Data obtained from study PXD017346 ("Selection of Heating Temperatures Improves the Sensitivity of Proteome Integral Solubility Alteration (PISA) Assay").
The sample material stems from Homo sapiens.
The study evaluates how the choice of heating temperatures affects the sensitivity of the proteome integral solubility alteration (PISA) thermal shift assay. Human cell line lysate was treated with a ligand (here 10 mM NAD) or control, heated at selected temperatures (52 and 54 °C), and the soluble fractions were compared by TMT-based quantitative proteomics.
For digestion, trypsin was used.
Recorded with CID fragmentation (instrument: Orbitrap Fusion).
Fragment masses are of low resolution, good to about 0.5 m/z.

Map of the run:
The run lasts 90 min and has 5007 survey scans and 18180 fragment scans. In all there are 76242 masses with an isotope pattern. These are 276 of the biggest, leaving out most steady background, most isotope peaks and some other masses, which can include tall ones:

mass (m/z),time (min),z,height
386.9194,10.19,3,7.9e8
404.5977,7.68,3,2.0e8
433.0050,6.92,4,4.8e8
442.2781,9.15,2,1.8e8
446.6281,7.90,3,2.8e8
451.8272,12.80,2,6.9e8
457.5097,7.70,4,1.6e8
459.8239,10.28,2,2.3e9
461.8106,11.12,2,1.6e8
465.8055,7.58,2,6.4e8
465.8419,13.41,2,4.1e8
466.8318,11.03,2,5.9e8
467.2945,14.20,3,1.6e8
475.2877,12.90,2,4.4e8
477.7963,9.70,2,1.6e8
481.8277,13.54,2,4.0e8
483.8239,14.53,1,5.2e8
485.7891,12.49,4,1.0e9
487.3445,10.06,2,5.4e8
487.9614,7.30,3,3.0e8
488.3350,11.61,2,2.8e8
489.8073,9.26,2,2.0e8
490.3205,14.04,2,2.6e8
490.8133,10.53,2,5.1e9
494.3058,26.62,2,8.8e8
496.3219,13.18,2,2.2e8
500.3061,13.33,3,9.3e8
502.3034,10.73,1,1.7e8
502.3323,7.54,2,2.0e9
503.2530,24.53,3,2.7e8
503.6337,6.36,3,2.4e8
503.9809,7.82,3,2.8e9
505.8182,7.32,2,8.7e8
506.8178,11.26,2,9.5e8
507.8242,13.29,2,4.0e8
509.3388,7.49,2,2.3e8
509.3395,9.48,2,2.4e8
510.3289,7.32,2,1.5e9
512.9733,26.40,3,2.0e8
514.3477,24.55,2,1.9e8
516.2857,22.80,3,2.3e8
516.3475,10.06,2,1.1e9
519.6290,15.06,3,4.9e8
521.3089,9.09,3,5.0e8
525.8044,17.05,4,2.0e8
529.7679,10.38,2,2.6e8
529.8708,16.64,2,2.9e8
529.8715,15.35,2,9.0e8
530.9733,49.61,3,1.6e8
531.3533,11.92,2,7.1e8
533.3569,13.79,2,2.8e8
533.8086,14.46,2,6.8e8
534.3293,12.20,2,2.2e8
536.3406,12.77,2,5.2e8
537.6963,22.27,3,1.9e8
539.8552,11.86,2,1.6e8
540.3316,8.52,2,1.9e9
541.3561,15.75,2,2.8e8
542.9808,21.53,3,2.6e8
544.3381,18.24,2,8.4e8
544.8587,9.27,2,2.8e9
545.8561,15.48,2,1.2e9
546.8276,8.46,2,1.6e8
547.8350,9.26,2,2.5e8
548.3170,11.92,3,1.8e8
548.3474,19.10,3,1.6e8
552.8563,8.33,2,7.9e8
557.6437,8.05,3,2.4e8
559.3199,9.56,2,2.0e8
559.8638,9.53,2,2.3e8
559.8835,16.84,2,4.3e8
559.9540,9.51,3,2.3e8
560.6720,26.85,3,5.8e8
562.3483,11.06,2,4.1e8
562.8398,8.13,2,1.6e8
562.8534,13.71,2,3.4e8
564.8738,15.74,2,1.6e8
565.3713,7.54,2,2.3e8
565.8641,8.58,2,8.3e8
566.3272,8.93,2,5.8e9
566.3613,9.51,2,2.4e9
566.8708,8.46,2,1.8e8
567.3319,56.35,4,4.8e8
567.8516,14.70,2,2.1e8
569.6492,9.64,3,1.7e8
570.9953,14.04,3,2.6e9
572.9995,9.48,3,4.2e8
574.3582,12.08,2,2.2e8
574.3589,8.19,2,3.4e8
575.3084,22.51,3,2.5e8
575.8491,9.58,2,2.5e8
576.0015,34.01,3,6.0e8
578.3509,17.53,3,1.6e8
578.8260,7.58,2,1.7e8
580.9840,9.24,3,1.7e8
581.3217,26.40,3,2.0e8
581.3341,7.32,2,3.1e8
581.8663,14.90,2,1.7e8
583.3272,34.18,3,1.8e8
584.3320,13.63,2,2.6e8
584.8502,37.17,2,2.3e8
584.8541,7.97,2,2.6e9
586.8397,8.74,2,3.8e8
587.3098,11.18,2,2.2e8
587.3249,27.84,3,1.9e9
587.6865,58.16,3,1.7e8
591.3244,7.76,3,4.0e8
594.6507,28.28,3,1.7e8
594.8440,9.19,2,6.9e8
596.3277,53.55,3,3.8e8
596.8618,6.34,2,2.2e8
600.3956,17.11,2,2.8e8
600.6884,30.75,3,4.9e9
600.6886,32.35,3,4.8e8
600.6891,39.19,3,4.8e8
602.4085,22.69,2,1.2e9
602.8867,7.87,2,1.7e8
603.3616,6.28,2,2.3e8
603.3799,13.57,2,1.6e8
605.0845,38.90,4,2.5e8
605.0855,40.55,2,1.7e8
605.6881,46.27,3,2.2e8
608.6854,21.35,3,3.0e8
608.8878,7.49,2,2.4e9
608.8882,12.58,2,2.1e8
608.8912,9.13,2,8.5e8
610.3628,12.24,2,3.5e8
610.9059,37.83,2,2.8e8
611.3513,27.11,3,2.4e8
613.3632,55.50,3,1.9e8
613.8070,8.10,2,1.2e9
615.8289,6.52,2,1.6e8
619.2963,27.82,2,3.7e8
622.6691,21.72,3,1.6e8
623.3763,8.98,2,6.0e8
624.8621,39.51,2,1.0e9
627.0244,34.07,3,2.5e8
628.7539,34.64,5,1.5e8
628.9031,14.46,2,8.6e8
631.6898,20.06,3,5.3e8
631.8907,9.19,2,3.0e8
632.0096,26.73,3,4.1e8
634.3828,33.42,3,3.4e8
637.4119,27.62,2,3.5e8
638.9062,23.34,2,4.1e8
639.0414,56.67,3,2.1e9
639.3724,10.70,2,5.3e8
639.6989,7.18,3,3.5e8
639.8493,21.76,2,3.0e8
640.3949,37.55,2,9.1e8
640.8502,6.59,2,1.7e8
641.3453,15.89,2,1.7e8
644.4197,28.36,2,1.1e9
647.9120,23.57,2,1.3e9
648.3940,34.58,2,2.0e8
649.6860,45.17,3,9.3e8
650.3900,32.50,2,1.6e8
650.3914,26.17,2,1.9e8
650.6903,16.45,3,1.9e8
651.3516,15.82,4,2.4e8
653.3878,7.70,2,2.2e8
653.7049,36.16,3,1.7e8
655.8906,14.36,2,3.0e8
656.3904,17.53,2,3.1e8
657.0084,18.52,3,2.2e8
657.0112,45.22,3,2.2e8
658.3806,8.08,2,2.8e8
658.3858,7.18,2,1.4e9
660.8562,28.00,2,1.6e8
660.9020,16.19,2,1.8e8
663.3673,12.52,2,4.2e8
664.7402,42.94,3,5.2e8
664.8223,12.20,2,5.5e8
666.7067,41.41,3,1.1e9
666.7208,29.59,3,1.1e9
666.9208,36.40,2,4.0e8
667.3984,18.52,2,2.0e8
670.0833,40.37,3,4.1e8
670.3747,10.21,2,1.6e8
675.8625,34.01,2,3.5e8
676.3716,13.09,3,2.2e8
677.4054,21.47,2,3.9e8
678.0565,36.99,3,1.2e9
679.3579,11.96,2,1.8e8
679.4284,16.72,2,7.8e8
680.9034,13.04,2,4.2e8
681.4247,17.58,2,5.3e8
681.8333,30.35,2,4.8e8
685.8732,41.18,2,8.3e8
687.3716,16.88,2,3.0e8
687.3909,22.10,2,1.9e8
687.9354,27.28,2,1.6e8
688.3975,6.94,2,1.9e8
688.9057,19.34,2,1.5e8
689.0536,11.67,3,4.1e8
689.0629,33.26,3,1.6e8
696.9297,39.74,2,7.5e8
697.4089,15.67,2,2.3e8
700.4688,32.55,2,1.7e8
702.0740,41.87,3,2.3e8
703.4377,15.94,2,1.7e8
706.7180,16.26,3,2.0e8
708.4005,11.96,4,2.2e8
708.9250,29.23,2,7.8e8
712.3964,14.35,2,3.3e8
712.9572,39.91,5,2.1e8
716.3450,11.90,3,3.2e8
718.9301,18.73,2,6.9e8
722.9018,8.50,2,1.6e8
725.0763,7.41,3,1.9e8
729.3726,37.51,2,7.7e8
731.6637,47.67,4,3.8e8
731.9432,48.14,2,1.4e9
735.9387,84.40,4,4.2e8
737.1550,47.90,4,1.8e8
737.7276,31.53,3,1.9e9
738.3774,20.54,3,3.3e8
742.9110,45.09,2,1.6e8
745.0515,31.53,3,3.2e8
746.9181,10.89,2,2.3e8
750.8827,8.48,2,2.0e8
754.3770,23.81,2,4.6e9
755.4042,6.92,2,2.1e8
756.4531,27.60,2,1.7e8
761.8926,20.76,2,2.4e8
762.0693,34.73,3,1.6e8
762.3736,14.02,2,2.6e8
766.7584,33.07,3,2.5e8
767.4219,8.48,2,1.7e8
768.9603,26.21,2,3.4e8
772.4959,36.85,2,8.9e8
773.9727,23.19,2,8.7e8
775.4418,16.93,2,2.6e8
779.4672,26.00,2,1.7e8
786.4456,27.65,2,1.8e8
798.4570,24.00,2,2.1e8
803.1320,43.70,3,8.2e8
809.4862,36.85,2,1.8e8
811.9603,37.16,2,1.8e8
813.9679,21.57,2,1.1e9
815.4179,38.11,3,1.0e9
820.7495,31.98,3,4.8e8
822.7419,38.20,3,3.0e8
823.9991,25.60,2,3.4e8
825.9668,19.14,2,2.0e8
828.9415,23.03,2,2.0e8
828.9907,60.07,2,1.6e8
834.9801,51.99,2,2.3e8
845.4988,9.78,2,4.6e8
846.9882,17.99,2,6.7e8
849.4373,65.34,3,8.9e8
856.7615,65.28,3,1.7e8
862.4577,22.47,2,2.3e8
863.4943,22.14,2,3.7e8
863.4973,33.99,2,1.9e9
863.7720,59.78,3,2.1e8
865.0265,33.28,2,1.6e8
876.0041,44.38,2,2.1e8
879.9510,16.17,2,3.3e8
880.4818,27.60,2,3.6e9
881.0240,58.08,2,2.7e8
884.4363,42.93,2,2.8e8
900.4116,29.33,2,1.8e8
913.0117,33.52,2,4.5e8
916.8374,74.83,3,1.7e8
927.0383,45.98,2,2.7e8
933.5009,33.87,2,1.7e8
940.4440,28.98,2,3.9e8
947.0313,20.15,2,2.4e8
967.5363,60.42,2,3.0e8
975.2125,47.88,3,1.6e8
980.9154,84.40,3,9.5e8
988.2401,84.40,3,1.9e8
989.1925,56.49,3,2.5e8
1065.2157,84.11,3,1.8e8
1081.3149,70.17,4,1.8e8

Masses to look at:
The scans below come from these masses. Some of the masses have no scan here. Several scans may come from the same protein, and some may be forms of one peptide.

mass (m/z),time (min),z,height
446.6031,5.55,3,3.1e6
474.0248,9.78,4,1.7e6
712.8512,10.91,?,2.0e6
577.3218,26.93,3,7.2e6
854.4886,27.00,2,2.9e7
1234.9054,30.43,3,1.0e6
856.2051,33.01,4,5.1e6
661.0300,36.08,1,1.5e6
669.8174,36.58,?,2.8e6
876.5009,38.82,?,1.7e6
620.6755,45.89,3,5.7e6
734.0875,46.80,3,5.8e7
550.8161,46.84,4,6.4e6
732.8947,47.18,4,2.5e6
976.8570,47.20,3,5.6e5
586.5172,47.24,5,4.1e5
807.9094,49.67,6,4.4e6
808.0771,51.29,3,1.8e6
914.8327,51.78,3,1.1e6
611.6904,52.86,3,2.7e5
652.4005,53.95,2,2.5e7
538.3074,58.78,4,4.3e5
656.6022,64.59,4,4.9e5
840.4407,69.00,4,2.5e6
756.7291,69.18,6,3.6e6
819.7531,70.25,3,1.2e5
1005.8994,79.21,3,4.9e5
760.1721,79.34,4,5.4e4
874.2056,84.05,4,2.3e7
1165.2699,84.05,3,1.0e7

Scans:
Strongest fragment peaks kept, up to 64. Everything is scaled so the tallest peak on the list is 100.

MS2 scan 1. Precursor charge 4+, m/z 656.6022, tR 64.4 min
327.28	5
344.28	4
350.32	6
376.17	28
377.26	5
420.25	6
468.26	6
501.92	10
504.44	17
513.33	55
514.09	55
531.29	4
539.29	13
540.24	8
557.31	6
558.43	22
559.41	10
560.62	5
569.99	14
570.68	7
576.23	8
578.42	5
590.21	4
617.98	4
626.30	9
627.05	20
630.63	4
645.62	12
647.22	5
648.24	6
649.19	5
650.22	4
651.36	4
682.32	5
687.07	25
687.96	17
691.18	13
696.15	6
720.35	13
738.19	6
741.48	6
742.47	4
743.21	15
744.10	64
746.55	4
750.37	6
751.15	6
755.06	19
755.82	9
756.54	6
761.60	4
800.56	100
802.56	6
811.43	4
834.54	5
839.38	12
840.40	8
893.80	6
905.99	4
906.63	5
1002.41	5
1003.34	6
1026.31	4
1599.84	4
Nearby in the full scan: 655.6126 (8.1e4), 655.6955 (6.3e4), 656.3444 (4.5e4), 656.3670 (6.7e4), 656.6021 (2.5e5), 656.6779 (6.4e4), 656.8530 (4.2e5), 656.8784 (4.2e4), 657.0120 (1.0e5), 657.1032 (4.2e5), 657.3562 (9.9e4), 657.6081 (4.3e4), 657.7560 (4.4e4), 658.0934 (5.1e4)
Assignments: 376.17 is y1, 539.29 is y2, 350.32 is y3++, 513.33 is y7++, 569.99 is y8++, 626.30 is y9++, 691.18 is y10++, 755.06 is y11++, 344.28 is b1, 627.05 is b4, 839.38 is b6, 1002.41 is b7, 501.92 is b7++, 558.43 is b8++, 687.07 is b10++, 743.21 is b11++, 377.26 is y1 isotope
What it could be:
1) [TMT6plex]-NEGPLVYIQEIIPGGDC[Carbamidomethyl]YK[TMT6plex] - firm, 99%

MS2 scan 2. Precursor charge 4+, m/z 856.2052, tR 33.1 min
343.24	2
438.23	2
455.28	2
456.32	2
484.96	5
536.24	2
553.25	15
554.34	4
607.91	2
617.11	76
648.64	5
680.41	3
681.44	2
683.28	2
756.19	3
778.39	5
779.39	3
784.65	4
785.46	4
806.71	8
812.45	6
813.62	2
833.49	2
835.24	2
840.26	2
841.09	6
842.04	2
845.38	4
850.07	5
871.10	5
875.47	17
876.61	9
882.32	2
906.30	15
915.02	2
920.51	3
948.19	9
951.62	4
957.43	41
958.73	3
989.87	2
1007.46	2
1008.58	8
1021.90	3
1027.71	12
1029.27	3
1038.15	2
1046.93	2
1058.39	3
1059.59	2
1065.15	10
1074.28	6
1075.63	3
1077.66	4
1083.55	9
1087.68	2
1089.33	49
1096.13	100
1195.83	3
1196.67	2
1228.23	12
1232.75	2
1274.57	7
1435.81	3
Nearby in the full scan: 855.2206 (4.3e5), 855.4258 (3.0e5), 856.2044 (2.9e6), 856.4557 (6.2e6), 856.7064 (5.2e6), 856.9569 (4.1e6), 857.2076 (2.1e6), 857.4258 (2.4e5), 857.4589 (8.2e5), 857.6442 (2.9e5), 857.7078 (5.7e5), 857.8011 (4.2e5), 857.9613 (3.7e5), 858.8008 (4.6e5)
Assignments: 456.32 is y4, 553.25 is y5, 778.39 is y7, 875.47 is y8, 1232.75 is y9, 617.11 is y9++, 806.71 is y12++, 343.24 is b1, 683.28 is b4, 812.45 is b5, 906.30 is b13++, 1038.15 is b15++, 957.43 is b20+++, 1083.55 is b24+++, 536.24 is y5-NH3, 948.19 is b14-NH3++, 554.34 is y5 isotope, 779.39 is y7 isotope, 813.62 is b5 isotope, 876.61 is y8 isotope
What it could be:
1) [TMT6plex]-LGPWERPTELC[Carbamidomethyl]LETYDK[TMT6plex]PPQPPPSR - firm, 99%

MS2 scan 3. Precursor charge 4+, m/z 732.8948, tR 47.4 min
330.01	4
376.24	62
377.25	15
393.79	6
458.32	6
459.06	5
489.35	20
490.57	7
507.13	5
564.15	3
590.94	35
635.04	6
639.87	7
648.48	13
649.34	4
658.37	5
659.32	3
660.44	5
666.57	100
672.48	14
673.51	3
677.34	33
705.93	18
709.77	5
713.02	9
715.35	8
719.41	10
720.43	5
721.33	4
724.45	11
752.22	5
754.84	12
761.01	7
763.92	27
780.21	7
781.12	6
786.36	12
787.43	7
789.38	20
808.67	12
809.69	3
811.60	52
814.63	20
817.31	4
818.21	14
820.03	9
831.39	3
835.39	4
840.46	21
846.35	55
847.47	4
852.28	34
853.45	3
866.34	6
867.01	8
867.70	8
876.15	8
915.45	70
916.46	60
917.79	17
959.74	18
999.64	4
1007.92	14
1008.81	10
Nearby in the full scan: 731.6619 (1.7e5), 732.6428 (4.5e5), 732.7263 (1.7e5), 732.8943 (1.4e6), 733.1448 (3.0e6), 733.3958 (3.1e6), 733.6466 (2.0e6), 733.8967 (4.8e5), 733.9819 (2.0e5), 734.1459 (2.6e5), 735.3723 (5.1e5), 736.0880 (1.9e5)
Assignments: 376.24 is y1, 489.35 is y2, 719.41 is y4, 1007.92 is y17++, 658.37 is b4, 786.36 is b5, 915.45 is b6, 648.48 is b9++, 808.67 is y14-H2O++, 789.38 is b13++ or y13++, 377.25 is y1 isotope, 720.43 is y4 isotope, 787.43 is b5 isotope
What it could be:
1) [TMT6plex]-APPYQEPPWGGPATAPYSLETLK[TMT6plex] - good, 90%

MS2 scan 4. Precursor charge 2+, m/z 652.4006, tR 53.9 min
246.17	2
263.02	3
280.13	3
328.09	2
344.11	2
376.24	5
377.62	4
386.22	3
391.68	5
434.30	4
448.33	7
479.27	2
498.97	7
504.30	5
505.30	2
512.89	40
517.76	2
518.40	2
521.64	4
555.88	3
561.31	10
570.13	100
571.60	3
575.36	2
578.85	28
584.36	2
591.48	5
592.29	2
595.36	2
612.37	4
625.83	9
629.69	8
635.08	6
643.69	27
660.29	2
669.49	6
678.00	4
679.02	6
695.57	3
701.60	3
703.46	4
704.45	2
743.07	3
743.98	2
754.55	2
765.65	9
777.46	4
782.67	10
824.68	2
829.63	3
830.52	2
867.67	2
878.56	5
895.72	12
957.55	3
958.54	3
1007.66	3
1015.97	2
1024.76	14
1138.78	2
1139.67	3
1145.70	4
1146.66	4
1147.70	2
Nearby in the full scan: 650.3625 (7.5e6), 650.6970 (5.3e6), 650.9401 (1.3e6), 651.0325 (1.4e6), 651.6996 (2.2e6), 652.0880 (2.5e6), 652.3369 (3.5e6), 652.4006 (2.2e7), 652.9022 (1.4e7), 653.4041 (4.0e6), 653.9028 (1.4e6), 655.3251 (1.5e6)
Assignments: 280.13 is y2, 386.22 is b1, 612.37 is b3, 669.49 is b4, 782.67 is b5, 895.72 is b6, 1024.76 is b7, 512.89 is b7++, 1138.78 is b8, 570.13 is b8++, 504.30 is y4-H2O, 765.65 is b5-NH3, 878.56 is b6-NH3, 1007.66 is b7-NH3, 754.55 is a5, 867.67 is a6, 643.69 is p-H2O++
What it could be:
1) [TMT6plex]-RILGLLENF - firm, 99%

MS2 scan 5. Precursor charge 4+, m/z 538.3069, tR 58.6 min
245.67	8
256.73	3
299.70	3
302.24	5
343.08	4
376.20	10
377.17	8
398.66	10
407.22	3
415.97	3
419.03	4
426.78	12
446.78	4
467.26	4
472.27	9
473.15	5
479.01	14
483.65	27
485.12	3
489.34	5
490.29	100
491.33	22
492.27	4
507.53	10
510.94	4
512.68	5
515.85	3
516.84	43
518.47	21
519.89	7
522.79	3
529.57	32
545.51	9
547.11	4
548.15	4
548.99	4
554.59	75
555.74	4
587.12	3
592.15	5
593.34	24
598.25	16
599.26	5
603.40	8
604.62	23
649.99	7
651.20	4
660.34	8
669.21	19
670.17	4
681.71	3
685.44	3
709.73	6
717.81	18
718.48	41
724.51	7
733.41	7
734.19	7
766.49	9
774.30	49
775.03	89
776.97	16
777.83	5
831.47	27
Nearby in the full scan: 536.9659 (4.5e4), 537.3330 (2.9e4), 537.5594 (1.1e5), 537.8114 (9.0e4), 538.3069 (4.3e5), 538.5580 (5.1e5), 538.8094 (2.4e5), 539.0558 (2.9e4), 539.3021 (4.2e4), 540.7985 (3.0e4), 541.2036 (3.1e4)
Assignments: 376.20 is y1, 603.40 is y4, 604.62 is b3, 718.48 is b4, 529.57 is b8-H2O++ or y8-H2O++, 774.30 is y13++ or b12++
What it could be:
1) [TMT6plex]-NFINTNAADIIMGVAK[TMT6plex] - tentative, 45%

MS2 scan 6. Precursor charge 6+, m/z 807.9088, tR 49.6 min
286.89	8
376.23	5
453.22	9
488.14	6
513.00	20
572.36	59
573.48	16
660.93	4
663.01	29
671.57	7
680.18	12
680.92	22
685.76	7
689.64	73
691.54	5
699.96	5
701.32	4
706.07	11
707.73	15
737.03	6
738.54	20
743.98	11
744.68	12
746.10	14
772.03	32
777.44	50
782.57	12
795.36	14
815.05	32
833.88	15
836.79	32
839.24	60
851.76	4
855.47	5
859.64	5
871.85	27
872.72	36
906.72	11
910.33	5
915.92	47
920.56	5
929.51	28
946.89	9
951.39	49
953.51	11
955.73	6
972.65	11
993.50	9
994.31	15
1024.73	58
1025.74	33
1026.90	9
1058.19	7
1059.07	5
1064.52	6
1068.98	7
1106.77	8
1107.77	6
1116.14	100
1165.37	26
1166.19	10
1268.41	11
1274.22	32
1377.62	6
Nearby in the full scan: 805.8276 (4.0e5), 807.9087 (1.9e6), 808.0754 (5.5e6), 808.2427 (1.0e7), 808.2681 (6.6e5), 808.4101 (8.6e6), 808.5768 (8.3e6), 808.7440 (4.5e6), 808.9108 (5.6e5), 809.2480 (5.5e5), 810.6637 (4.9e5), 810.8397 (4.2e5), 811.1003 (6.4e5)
Assignments: 376.23 is y1, 572.36 is y3, 286.89 is y3++, 1024.73 is y7, 513.00 is y7++, 691.54 is y8++, 839.24 is y18+++, 910.33 is y20+++, 953.51 is y21+++, 707.73 is b10++, 772.03 is b11++, 836.79 is b12++, 993.50 is b15++, 1165.37 is b18++, 453.22 is b2-H2O, 871.85 is b13++ or y19+++, 573.48 is y3 isotope, 1025.74 is y7 isotope
What it could be:
1) [TMT6plex]-LQAYLEEHAEEEANEEDVLGDETEEEETK[TMT6plex]PIELPVK[TMT6plex] - good, 90%

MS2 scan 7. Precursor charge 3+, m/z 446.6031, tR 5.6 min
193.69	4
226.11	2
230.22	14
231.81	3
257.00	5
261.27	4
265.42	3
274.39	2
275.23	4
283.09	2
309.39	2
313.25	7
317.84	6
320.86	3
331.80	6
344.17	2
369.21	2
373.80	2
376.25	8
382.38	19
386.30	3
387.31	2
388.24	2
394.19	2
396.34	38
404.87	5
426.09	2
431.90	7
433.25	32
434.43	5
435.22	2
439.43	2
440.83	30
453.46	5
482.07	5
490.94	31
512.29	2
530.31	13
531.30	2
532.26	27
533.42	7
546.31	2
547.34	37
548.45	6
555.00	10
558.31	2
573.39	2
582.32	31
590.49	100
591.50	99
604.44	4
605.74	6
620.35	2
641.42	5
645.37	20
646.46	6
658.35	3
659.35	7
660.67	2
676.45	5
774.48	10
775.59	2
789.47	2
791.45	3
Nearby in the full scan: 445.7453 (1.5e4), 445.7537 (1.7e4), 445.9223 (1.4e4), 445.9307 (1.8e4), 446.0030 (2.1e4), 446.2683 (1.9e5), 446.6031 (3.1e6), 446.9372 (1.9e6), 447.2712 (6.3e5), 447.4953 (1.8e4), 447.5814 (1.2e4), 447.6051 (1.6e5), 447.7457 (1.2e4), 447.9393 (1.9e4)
Assignments: 376.25 is y1, 433.25 is y2, 547.34 is y3, 676.45 is y4, 789.47 is y5, 791.45 is b4, 396.34 is b4++, 453.46 is b5++, 530.31 is y3-NH3, 532.26 is b2-NH3, 645.37 is b3-NH3, 774.48 is b4-NH3, 440.83 is p-H2O+++, 434.43 is y2 isotope, 533.42 is b2-NH3 isotope, 548.45 is y3 isotope, 646.46 is b3-NH3 isotope, 775.59 is b4-NH3 isotope
What it could be:
1) [TMT6plex]-RYLENGK[TMT6plex] - firm, 99%

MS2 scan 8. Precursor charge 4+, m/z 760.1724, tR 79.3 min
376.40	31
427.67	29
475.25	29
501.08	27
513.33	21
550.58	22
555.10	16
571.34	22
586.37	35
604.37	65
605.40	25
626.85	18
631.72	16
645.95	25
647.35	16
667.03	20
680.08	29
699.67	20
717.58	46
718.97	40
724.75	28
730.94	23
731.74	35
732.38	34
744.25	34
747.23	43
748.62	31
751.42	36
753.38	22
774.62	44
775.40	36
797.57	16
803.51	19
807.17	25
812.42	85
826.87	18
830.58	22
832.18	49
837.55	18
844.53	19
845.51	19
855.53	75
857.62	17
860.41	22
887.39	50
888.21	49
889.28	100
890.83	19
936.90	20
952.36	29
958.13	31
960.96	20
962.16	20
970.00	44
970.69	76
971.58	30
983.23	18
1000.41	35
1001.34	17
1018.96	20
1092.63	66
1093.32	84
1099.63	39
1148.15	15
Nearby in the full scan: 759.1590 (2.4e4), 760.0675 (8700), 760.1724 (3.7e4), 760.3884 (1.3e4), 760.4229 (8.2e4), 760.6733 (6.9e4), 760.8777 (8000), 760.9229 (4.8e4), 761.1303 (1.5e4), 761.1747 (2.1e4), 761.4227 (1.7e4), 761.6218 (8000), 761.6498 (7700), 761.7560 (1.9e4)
Assignments: 376.40 is y1, 475.25 is y2, 604.37 is y3, 717.58 is y4, 832.18 is y12++, 555.10 is y12+++, 970.00 is y14++, 647.35 is y14+++, 513.33 is b3, 887.39 is b6, 1000.41 is b7, 1099.63 is b8, 1092.63 is b17++, 837.55 is y5-NH3, 830.58 is b13-H2O++, 605.40 is y3 isotope, 1001.34 is b7 isotope
What it could be:
1) [TMT6plex]-AVLMENIVYLTNSLELEHIEVK[TMT6plex] with a sodium ion in place of a proton (+21.982 Da); the site is not settled - good, 90%

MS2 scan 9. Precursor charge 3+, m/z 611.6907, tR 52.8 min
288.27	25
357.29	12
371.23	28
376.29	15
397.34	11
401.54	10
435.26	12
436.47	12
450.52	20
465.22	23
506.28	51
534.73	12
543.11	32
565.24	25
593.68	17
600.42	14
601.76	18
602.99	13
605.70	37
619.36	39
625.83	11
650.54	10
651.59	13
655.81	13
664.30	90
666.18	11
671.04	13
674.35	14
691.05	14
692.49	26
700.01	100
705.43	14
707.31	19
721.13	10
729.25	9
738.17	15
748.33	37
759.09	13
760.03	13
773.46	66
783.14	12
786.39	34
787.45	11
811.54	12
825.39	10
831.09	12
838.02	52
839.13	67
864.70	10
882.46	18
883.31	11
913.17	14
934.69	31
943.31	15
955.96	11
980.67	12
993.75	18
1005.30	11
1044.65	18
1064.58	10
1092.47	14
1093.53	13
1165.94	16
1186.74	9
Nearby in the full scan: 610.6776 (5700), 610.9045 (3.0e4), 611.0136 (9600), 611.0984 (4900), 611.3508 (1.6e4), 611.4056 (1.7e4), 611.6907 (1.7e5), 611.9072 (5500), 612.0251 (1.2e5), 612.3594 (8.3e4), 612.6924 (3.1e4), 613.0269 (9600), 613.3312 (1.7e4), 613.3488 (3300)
Assignments: 288.27 is y2, 435.26 is y3, 506.28 is y4, 619.36 is y5, 748.33 is y6, 934.69 is y7, 1092.47 is y9, 371.23 is b4++, 450.52 is b6++, 543.11 is b7++, 664.30 is b9++, 700.01 is b10++, 773.46 is b11++, 811.54 is b5-NH3, 691.05 is b10-H2O++, 605.70 is p-H2O+++
What it could be:
1) [TMT6plex]-LRLESAWEIAFIR - firm, 99%

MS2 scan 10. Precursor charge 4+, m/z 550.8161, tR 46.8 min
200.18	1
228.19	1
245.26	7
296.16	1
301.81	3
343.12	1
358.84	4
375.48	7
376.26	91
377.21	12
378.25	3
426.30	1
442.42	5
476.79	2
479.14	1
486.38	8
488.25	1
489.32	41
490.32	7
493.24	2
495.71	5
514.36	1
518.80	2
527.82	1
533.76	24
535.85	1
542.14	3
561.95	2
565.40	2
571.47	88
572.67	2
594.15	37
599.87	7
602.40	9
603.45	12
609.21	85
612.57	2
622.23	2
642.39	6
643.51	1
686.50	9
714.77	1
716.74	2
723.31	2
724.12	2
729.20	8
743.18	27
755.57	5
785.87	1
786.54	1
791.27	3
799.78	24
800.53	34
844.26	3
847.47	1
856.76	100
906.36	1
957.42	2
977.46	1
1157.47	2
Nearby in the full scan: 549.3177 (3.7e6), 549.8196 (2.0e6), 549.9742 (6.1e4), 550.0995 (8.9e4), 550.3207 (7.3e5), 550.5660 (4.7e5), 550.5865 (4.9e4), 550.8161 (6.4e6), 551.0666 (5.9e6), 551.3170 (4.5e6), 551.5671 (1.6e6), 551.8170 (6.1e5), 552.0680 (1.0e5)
Assignments: 376.26 is y1, 489.32 is y2, 245.26 is y2++, 602.40 is y3, 301.81 is y3++, 358.84 is y4++, 723.31 is y10++, 442.42 is b2, 571.47 is b3, 642.39 is b4, 755.57 is b5, 977.46 is b7, 686.50 is b10++, 743.18 is b11++, 799.78 is b12++, 856.76 is b13++, 603.45 is y8-H2O++, 377.21 is y1 isotope, 490.32 is y2 isotope, 643.51 is b4 isotope
What it could be:
1) [TMT6plex]-LVEALC[Trioxidation]AEHQINLIK[TMT6plex] - good, 90%

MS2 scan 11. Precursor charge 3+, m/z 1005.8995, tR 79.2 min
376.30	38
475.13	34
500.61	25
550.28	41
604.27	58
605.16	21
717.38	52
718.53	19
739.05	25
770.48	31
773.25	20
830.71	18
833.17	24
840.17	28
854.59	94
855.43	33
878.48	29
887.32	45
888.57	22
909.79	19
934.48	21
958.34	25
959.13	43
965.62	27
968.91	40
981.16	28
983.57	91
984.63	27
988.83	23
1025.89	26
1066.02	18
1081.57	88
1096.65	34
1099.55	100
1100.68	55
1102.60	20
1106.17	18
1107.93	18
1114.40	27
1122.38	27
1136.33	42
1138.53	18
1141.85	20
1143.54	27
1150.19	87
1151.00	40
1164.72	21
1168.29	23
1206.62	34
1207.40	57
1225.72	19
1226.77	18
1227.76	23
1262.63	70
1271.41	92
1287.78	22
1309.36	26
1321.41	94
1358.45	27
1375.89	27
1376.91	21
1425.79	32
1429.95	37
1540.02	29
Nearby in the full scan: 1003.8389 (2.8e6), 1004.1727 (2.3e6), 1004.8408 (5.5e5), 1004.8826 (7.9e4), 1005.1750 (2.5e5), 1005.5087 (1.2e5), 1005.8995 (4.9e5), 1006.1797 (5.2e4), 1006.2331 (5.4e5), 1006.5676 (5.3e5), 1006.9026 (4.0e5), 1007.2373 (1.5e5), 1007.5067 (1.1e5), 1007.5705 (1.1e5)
Against scan 8, the neutral mass is about 21.98 Da lighter. Recurring here: that scan's b6, b8, y1, y2, y3 and y4. Moved by the same mass, divided by the ion's charge: scan 8's b17++ to 1081.57, y14++ to 959.13.
Assignments: 376.30 is y1, 475.13 is y2, 604.27 is y3, 717.38 is y4, 854.59 is y5, 983.57 is y6, 1096.65 is y7, 1225.72 is y8, 1425.79 is y10, 1540.02 is y11, 770.48 is y11++, 959.13 is y14++, 1122.38 is y17++, 1358.45 is y21++, 773.25 is b5, 887.32 is b6, 1099.55 is b8, 1262.63 is b9, 1375.89 is b10, 739.05 is b11++, 1081.57 is b17++, 1150.19 is b18++, 1206.62 is b19++, 1271.41 is b20++, 605.16 is y3 isotope, 718.53 is y4 isotope, 855.43 is y5 isotope, 984.63 is y6 isotope, 1100.68 is b8 isotope, 1376.91 is b10 isotope
What it could be:
1) [TMT6plex]-AVLMENIVYLTNSLELEHIEVK[TMT6plex] - firm, 99%

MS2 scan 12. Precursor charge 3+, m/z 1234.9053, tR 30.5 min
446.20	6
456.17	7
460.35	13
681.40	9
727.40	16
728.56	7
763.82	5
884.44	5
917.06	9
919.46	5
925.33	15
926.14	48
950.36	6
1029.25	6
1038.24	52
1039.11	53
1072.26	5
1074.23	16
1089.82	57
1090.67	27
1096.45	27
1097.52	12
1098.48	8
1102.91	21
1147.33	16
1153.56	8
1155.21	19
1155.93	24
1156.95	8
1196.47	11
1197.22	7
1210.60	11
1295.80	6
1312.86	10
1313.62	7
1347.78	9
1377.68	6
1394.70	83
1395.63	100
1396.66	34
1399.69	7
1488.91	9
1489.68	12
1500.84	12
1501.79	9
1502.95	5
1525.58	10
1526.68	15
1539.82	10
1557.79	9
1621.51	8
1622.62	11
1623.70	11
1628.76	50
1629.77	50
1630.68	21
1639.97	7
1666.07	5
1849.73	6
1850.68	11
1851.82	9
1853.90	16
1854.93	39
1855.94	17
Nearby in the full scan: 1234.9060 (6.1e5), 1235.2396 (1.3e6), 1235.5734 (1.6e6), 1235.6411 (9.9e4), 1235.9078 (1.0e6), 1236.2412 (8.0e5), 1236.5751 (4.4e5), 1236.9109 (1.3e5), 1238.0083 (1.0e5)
Assignments: 446.20 is y4, 884.44 is y8, 1096.45 is y10, 1210.60 is y11, 1394.70 is y13, 1525.58 is y14, 763.82 is y14++, 1849.73 is y17, 925.33 is y17++, 1038.24 is y19++, 1196.47 is y23++, 1488.91 is y29++, 1622.62 is y32++, 460.35 is b2, 727.40 is b5, 1399.69 is b12, 1500.84 is b13, 1557.79 is b14, 1628.76 is b15, 1853.90 is b17, 1089.82 is b20++, 1155.21 is b21++, 1377.68 is y13-NH3, 1539.82 is b14-H2O, 1153.56 is a10, 728.56 is b5 isotope, 1097.52 is y10 isotope, 1501.79 is b13 isotope, 1629.77 is b15 isotope
What it could be:
1) [TMT6plex]-TEPGIGPEGNMSTGAPQPNLMPSNPDSGMYSPSR - good, 90%

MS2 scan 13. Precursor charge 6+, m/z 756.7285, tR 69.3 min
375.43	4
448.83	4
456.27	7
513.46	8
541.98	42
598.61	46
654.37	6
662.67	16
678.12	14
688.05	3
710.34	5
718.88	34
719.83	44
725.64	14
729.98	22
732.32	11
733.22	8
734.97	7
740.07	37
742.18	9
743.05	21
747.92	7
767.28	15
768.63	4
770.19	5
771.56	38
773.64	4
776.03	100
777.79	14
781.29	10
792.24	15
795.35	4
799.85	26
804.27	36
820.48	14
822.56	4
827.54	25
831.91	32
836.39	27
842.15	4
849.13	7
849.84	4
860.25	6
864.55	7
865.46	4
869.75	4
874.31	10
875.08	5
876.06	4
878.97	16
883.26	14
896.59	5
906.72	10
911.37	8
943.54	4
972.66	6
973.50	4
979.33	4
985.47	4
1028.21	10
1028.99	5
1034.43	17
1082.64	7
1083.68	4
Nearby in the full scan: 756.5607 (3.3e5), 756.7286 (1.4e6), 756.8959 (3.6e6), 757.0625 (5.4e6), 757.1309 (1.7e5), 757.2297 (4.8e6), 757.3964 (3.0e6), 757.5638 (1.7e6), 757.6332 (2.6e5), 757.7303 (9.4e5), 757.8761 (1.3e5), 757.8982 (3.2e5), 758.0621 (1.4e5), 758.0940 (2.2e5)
Assignments: 804.27 is y4, 678.12 is y8++, 792.24 is y10++, 827.54 is y11++, 906.72 is y21+++, 456.27 is b2, 654.37 is b4, 896.59 is b6, 1082.64 is b8, 1083.68 is b8 isotope
What it could be:
1) [TMT6plex]-IIPTLEEGLQLPSPTATSQLPLESDAVEC[Carbamidomethyl]LNYQHYK[TMT6plex] with a sodium ion in place of a proton (+21.982 Da) (unlocalised) - tentative, 40%

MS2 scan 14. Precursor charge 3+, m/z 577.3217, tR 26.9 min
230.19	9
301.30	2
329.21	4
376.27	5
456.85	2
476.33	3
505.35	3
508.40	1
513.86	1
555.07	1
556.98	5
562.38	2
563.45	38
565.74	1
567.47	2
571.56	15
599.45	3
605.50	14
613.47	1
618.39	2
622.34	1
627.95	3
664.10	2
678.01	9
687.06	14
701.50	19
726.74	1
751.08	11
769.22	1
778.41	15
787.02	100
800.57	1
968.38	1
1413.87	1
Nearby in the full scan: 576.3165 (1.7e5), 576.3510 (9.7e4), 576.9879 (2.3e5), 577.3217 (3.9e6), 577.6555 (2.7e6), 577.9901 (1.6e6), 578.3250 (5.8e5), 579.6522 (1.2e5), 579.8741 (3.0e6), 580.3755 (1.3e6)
Assignments: 376.27 is y1, 563.45 is y8++, 627.95 is y9++, 701.50 is y10++, 329.21 is b1, 476.33 is b2, 605.50 is b3, 678.01 is b10++, 301.30 is a1, 571.56 is p-H2O+++
What it could be:
1) [TMT6plex]-VFEVNASNLEK[TMT6plex] and a sodium ion in place of a proton (+21.982 Da), position not fixed by the fragments - good, 90%

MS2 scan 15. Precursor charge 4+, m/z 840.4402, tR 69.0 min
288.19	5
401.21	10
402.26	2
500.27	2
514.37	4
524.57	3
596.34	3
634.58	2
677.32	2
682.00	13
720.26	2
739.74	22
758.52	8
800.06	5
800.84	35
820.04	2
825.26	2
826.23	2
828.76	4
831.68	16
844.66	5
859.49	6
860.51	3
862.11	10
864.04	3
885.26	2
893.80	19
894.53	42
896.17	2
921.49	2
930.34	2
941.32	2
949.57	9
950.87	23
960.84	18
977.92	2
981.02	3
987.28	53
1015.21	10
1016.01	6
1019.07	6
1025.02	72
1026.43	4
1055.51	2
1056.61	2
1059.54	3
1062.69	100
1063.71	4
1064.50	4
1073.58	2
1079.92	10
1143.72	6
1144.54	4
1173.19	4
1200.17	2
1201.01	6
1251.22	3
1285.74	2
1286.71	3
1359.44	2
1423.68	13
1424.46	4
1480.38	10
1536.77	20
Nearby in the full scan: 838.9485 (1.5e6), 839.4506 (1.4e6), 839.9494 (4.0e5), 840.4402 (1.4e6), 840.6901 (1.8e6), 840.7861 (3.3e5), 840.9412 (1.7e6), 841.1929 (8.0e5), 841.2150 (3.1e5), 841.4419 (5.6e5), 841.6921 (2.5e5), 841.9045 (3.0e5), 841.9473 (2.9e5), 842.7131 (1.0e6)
Assignments: 288.19 is y2, 401.21 is y3, 514.37 is y4, 758.52 is y6, 859.49 is y7, 960.84 is y8, 1073.58 is y9, 682.00 is b9++, 739.74 is b10++, 844.66 is b12++, 950.87 is b14++, 1079.92 is b16++, 1143.72 is b17++, 1200.17 is b18++, 1423.68 is b22++, 1536.77 is b24++, 1056.61 is y9-NH3, 1015.21 is b15++ or y25+++, 402.26 is y3 isotope, 860.51 is y7 isotope
What it could be:
1) [TMT6plex]-SSRPEFDWQDPLVLEEQLTTDEILIR - firm, 99%

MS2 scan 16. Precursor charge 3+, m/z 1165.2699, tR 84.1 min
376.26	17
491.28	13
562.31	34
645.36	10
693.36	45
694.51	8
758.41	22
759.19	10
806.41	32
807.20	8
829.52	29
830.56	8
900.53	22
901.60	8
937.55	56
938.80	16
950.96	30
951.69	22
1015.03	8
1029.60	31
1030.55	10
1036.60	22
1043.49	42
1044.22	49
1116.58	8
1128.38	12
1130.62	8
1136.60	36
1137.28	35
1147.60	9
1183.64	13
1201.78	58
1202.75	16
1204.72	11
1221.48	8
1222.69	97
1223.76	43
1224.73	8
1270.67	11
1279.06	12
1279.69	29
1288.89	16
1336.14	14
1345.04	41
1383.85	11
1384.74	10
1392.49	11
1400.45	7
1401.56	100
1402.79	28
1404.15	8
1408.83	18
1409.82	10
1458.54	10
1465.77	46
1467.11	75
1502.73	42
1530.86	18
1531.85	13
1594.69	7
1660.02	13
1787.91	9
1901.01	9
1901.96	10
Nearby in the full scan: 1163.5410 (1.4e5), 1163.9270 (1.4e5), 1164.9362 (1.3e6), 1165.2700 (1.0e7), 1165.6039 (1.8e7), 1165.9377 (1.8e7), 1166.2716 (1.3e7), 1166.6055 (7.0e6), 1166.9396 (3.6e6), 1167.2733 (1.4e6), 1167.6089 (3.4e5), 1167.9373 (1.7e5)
Assignments: 376.26 is y1, 491.28 is y2, 562.31 is y3, 693.36 is y4, 806.41 is y5, 937.55 is y6, 1036.60 is y7, 1222.69 is y9, 1408.83 is y10, 1465.77 is y11, 645.36 is b4, 758.41 is b5, 829.52 is b6, 900.53 is b7, 1029.60 is b8, 1130.62 is b9, 1201.78 is b10, 1530.86 is b13, 1660.02 is b14, 1787.91 is b15, 1901.01 is b16, 950.96 is b16++, 1015.03 is b17++, 1043.49 is b18++, 1136.60 is b19++, 1279.06 is b22++, 1345.04 is b23++, 1401.56 is b24++, 1467.11 is b25++, 1502.73 is b26++, 1204.72 is y9-H2O, 1183.64 is b10-H2O, 1383.85 is b12-H2O, 1392.49 is b24-H2O++, 1288.89 is y21-H2O++ or b11, 1336.14 is b23-H2O++ or b23-NH3++, 694.51 is y4 isotope, 901.60 is b7 isotope, 1030.55 is b8 isotope, 1202.75 is b10 isotope, 1223.76 is y9 isotope, 1409.82 is y10 isotope, 1531.85 is b13 isotope, 1901.96 is b16 isotope
What it could be:
1) [TMT6plex]-STNLLAAETASLEEQLQGWGEVMLMADK[TMT6plex] - firm, 99%

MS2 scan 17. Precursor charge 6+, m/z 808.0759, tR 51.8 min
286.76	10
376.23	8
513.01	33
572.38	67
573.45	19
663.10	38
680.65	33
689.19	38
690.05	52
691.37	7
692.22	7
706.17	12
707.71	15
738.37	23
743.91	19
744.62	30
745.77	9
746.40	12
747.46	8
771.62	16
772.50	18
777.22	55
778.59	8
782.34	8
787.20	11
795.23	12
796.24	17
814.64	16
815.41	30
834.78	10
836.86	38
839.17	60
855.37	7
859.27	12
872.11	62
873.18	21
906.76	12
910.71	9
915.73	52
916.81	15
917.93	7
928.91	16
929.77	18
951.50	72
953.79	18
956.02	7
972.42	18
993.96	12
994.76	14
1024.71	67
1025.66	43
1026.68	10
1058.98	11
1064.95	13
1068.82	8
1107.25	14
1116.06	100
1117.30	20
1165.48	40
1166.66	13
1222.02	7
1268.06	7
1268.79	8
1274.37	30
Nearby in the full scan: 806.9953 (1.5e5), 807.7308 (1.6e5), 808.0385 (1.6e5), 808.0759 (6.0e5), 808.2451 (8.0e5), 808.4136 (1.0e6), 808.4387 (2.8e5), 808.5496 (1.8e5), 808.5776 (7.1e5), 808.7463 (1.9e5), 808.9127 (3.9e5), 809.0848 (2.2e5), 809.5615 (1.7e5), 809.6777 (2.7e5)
Relative to scan 6, the neutral mass is about 1.00 Da heavier. The peaks in common include scan 6's b18++, y1, y3, y3++, y7, y7++, y8++ and y18+++.
Assignments: 376.23 is y1, 572.38 is y3, 286.76 is y3++, 814.64 is y5, 1024.71 is y7, 513.01 is y7++, 691.37 is y8++, 839.17 is y18+++, 872.11 is y19+++, 772.50 is b11++, 836.86 is b12++, 929.77 is b14++, 993.96 is b15++, 1116.06 is b17++, 1165.48 is b18++, 1222.02 is b19++, 573.45 is y3 isotope, 1025.66 is y7 isotope
What it could be:
1) [TMT6plex]-LQ[Deamidated]AYLEEHAEEEANEEDVLGDETEEEETK[TMT6plex]PIELPVK[TMT6plex] - fair, 75%
2) [TMT6plex]-LQAYLEEHAEEEAN[Deamidated]EEDVLGDETEEEETK[TMT6plex]PIELPVK[TMT6plex] - speculative, 10%

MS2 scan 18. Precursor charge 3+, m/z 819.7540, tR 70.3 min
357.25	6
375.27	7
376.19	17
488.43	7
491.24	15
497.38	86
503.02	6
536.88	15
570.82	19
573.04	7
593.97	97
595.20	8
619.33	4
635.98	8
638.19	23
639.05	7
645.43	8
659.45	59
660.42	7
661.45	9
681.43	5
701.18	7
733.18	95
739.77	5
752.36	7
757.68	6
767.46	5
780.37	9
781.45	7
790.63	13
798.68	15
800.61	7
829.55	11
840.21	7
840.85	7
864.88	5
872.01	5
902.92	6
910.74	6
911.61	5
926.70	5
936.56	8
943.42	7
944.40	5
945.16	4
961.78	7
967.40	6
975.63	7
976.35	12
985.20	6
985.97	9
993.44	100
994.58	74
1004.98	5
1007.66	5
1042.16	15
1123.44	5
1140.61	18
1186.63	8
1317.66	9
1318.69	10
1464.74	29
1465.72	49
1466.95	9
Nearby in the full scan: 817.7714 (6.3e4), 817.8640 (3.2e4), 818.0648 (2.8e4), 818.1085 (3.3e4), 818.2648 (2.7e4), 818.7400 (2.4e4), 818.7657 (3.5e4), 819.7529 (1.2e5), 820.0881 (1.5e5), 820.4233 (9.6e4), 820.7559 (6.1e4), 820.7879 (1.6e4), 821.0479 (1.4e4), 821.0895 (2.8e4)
Assignments: 376.19 is y1, 491.24 is y2, 638.19 is y3, 767.46 is y4, 993.44 is y6, 497.38 is y6++, 1140.61 is y7, 570.82 is y7++, 1186.63 is b8, 593.97 is b8++, 1317.66 is b9, 659.45 is b9++, 1464.74 is b10, 733.18 is b10++, 976.35 is y6-NH3, 1123.44 is y7-NH3, 639.05 is y3 isotope, 994.58 is y6 isotope
What it could be:
1) [TMT6plex]-IVMQELQDMFPEEFDK[TMT6plex] - firm, 99%

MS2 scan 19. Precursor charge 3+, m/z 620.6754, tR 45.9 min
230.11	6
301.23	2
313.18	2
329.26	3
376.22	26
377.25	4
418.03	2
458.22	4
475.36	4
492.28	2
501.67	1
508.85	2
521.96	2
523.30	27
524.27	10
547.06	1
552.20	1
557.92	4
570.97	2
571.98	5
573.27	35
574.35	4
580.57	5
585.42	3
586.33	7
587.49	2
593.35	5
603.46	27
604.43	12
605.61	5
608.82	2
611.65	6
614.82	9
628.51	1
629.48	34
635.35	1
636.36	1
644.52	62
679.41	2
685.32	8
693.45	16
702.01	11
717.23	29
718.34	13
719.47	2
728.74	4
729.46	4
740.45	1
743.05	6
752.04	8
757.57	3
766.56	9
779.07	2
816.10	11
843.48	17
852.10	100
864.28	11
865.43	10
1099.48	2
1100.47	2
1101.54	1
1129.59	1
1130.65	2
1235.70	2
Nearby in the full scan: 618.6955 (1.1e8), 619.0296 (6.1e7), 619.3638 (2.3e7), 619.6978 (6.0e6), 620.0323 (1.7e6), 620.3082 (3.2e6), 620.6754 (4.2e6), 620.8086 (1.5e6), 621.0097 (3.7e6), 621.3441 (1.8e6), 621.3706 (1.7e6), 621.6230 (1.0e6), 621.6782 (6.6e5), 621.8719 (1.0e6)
Assignments: 376.22 is y1, 475.36 is y2, 603.46 is y3, 508.85 is y6++, 644.52 is y9++, 702.01 is y10++, 766.56 is y11++, 329.26 is b1, 458.22 is b2, 573.27 is b3, 629.48 is b9++, 743.05 is b11++, 585.42 is y3-H2O, 586.33 is y3-NH3, 729.46 is a5, 614.82 is p-H2O+++, 377.25 is y1 isotope, 574.35 is b3 isotope, 587.49 is y3-NH3 isotope, 604.43 is y3 isotope
What it could be:
1) [TMT6plex]-VEDALSYLDQVK[TMT6plex] plus a sodium ion in place of a proton (+21.982 Da), site not determined - good, 90%

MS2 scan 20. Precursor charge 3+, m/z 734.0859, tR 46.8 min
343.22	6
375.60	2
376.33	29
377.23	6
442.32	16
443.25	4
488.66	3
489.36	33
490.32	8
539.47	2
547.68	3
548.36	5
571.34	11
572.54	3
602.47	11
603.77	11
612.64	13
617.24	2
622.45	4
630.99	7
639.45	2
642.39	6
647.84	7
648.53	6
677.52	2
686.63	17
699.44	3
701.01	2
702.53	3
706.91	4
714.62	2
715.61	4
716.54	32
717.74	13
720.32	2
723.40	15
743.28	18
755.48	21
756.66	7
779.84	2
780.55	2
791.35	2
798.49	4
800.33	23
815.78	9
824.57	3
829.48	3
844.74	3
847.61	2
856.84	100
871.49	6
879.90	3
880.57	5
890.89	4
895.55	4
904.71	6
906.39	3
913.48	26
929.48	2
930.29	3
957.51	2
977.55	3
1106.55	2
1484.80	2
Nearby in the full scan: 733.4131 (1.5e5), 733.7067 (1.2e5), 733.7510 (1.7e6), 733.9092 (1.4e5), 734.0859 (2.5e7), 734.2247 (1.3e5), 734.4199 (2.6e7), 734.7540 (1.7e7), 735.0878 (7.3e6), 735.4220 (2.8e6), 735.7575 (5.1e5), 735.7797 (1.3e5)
The same neutral mass as scan 10, at another charge and at about the same time. Recurring here: that scan's b7, b10++, b11++, b13++, y1, y2, y3 and y10++.
Assignments: 376.33 is y1, 489.36 is y2, 602.47 is y3, 716.54 is y4, 829.48 is y5, 957.51 is y6, 612.64 is y8++, 647.84 is y9++, 723.40 is y10++, 779.84 is y11++, 815.78 is y12++, 879.90 is y13++, 343.22 is b1, 442.32 is b2, 571.34 is b3, 642.39 is b4, 755.48 is b5, 906.39 is b6, 977.55 is b7, 1106.55 is b8, 622.45 is b9++, 686.63 is b10++, 1484.80 is b11, 743.28 is b11++, 800.33 is b12++, 856.84 is b13++, 913.48 is b14++, 699.44 is y4-NH3, 603.77 is y8-NH3++ or y8-H2O++, 377.23 is y1 isotope, 443.25 is b2 isotope, 490.32 is y2 isotope, 572.54 is b3 isotope, 717.74 is y4 isotope, 756.66 is b5 isotope
What it could be:
1) [TMT6plex]-LVEALC[Trioxidation]AEHQINLIK[TMT6plex] - good, 90%

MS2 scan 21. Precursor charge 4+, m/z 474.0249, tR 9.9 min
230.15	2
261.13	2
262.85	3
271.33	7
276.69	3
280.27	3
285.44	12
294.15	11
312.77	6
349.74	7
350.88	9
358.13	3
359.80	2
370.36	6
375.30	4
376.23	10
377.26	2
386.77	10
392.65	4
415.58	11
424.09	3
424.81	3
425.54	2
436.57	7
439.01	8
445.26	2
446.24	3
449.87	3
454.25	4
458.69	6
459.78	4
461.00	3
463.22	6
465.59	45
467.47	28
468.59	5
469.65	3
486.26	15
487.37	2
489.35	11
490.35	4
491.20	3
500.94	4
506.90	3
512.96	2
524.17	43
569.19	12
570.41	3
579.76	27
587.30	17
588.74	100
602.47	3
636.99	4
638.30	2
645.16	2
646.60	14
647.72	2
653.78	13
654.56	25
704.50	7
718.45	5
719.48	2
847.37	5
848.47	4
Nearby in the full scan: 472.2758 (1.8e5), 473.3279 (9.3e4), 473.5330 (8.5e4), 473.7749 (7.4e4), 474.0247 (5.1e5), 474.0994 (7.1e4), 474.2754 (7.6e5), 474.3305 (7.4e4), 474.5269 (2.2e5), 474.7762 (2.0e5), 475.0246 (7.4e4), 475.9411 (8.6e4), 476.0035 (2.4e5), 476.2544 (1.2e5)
Assignments: 376.23 is y1, 489.35 is y2, 602.47 is y3, 439.01 is y5++, 467.47 is y6++, 524.17 is y7++, 588.74 is y8++, 653.78 is y9++, 704.50 is y10++, 486.26 is b2, 587.30 is b3, 294.15 is b3++, 718.45 is b4, 847.37 is b5, 646.60 is b9++, 377.26 is y1 isotope, 487.37 is b2 isotope, 490.35 is y2 isotope, 719.48 is b4 isotope
What it could be:
1) [TMT6plex]-QQTMELGHHILK[TMT6plex] - firm, 99%

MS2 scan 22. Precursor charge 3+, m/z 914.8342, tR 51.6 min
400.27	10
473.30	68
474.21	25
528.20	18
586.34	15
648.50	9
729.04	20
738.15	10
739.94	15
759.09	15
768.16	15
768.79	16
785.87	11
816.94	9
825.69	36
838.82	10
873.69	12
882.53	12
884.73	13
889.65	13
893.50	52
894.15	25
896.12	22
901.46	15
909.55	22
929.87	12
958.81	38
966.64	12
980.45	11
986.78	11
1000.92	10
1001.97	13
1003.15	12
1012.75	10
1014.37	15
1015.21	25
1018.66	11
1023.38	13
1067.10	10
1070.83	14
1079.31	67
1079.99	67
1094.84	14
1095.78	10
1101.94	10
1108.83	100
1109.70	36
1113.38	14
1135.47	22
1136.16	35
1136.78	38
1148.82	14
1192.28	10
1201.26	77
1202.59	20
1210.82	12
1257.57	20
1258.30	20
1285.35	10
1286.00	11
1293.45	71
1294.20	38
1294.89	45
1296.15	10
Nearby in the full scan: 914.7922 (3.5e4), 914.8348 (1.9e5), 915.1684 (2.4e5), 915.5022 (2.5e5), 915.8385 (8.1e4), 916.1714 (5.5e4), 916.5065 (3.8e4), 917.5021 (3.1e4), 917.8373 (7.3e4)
Assignments: 473.30 is y2, 586.34 is y3, 901.46 is y5, 958.81 is y6, 768.16 is y11++, 889.65 is y13++, 400.27 is b2, 528.20 is b3, 1094.84 is b8, 1079.31 is b17++, 474.21 is y2 isotope, 1095.78 is b8 isotope
What it could be:
1) [TMT6plex]-LGQPLLNENPQLSEGWEIPK[TMT6plex] and a sodium ion in place of a proton (+21.982 Da), position not fixed by the fragments - good, 90%

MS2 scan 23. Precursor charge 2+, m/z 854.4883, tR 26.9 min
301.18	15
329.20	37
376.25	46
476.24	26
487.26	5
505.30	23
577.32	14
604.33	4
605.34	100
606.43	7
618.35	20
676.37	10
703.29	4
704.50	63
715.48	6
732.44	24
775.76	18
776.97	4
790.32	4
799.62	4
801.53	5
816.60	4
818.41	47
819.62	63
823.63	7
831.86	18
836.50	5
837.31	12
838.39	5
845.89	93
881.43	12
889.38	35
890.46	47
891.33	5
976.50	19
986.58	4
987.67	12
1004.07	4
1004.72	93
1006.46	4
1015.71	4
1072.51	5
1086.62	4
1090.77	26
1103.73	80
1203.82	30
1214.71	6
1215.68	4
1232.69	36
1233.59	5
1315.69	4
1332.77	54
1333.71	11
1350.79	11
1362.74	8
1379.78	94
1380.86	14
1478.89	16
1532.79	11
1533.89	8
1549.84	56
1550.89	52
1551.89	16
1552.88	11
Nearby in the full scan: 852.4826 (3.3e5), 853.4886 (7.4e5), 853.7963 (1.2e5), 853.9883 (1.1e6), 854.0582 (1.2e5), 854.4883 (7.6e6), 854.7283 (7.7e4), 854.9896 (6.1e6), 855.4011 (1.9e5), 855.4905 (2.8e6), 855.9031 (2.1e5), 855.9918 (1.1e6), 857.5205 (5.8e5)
Relative to scan 14, the neutral mass is about 21.98 Da lighter. Recurring here: that scan's b1, b2, b3 and y1.
Assignments: 376.25 is y1, 505.30 is y2, 618.35 is y3, 732.44 is y4, 819.62 is y5, 890.46 is y6, 1004.72 is y7, 1103.73 is y8, 1232.69 is y9, 1379.78 is y10, 329.20 is b1, 476.24 is b2, 605.34 is b3, 704.50 is b4, 818.41 is b5, 889.38 is b6, 976.50 is b7, 1090.77 is b8, 1203.82 is b9, 1332.77 is b10, 487.26 is y2-H2O, 715.48 is y4-NH3, 986.58 is y7-H2O, 987.67 is y7-NH3, 1086.62 is y8-NH3, 1214.71 is y9-H2O, 1362.74 is y10-NH3, 1072.51 is b8-H2O, 1315.69 is b10-NH3, 301.18 is a1, 577.32 is a3, 676.37 is a4, 845.89 is p-H2O++, 606.43 is b3 isotope, 891.33 is y6 isotope, 1233.59 is y9 isotope, 1333.71 is b10 isotope, 1380.86 is y10 isotope
What it could be:
1) [TMT6plex]-VFEVNASNLEK[TMT6plex] - firm, 99%

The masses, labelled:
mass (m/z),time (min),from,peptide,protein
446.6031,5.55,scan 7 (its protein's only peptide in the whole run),[TMT6plex]-RYLENGK[TMT6plex],HLA-A (or a close relative) (rests on one peptide)
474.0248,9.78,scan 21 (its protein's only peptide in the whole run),[TMT6plex]-QQTMELGHHILK[TMT6plex],TANC1 (rests on one peptide)
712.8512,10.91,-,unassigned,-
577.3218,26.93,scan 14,[TMT6plex]-VFEVNASNLEK[TMT6plex] + a sodium ion in place of a proton (+21.982 Da) (site open),LARS1
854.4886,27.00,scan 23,[TMT6plex]-VFEVNASNLEK[TMT6plex],LARS1
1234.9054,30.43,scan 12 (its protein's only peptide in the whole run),[TMT6plex]-TEPGIGPEGNMSTGAPQPNLMPSNPDSGMYSPSR,ARID1A (rests on one peptide)
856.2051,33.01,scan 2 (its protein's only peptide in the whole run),[TMT6plex]-LGPWERPTELC[Carbamidomethyl]LETYDK[TMT6plex]PPQPPPSR,KDF1 (or a close relative) (rests on one peptide)
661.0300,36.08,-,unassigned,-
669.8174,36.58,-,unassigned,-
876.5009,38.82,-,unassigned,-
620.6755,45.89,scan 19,[TMT6plex]-VEDALSYLDQVK[TMT6plex] with a sodium ion in place of a proton (+21.982 Da) (unlocalised),SIN3A
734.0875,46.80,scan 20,[TMT6plex]-LVEALC[Trioxidation]AEHQINLIK[TMT6plex],RPS12
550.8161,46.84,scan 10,[TMT6plex]-LVEALC[Trioxidation]AEHQINLIK[TMT6plex],RPS12
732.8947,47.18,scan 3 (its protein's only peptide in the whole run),[TMT6plex]-APPYQEPPWGGPATAPYSLETLK[TMT6plex],SLC4A1AP (rests on one peptide)
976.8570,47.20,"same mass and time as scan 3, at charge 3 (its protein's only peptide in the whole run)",[TMT6plex]-APPYQEPPWGGPATAPYSLETLK[TMT6plex],SLC4A1AP (rests on one peptide)
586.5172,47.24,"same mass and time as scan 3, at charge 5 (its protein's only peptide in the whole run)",[TMT6plex]-APPYQEPPWGGPATAPYSLETLK[TMT6plex],SLC4A1AP (rests on one peptide)
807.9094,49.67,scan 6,[TMT6plex]-LQAYLEEHAEEEANEEDVLGDETEEEETK[TMT6plex]PIELPVK[TMT6plex],SARNP
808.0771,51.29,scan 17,[TMT6plex]-LQ[Deamidated]AYLEEHAEEEANEEDVLGDETEEEETK[TMT6plex]PIELPVK[TMT6plex] (uncertain),SARNP
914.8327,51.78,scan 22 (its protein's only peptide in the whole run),[TMT6plex]-LGQPLLNENPQLSEGWEIPK[TMT6plex] + a sodium ion in place of a proton (+21.982 Da) (site open),ZCCHC8 (rests on one peptide)
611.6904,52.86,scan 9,[TMT6plex]-LRLESAWEIAFIR,STXBP4
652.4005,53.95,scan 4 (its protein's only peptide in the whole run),[TMT6plex]-RILGLLENF,CTNNBL1 (rests on one peptide)
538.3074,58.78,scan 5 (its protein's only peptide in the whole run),[TMT6plex]-NFINTNAADIIMGVAK[TMT6plex] (only a guess),"ENKUR, if the peptide is right (rests on one peptide)"
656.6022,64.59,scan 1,[TMT6plex]-NEGPLVYIQEIIPGGDC[Carbamidomethyl]YK[TMT6plex],STXBP4
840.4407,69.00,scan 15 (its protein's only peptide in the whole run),[TMT6plex]-SSRPEFDWQDPLVLEEQLTTDEILIR,GCDH (rests on one peptide)
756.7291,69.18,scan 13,[TMT6plex]-IIPTLEEGLQLPSPTATSQLPLESDAVEC[Carbamidomethyl]LNYQHYK[TMT6plex] with a sodium ion in place of a proton (+21.982 Da) (unlocalised) (only a guess),"HNRNPK, if the peptide is right"
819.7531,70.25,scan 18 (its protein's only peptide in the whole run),[TMT6plex]-IVMQELQDMFPEEFDK[TMT6plex],GNPTAB (rests on one peptide)
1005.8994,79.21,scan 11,[TMT6plex]-AVLMENIVYLTNSLELEHIEVK[TMT6plex],LARS1
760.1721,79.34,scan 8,[TMT6plex]-AVLMENIVYLTNSLELEHIEVK[TMT6plex] + a sodium ion in place of a proton (+21.982 Da) (site open),LARS1
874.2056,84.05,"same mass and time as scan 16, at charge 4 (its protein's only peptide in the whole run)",[TMT6plex]-STNLLAAETASLEEQLQGWGEVMLMADK[TMT6plex],ARL6IP1 (rests on one peptide)
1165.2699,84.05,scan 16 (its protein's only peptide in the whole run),[TMT6plex]-STNLLAAETASLEEQLQGWGEVMLMADK[TMT6plex],ARL6IP1 (rests on one peptide)

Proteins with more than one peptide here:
- Scans 1 and 9: 2 peptides of Syntaxin-binding protein 4 (STXBP4, Q6ZWJ1). These scans cover residues 42-60 and 95-107 of its 553 residues.
- Scans 8, 11, 14 and 23: 2 peptides of Leucine--tRNA ligase, cytoplasmic (LARS1, Q9P2J5). These scans cover residues 29-39 and 1018-1039 of its 1176 residues.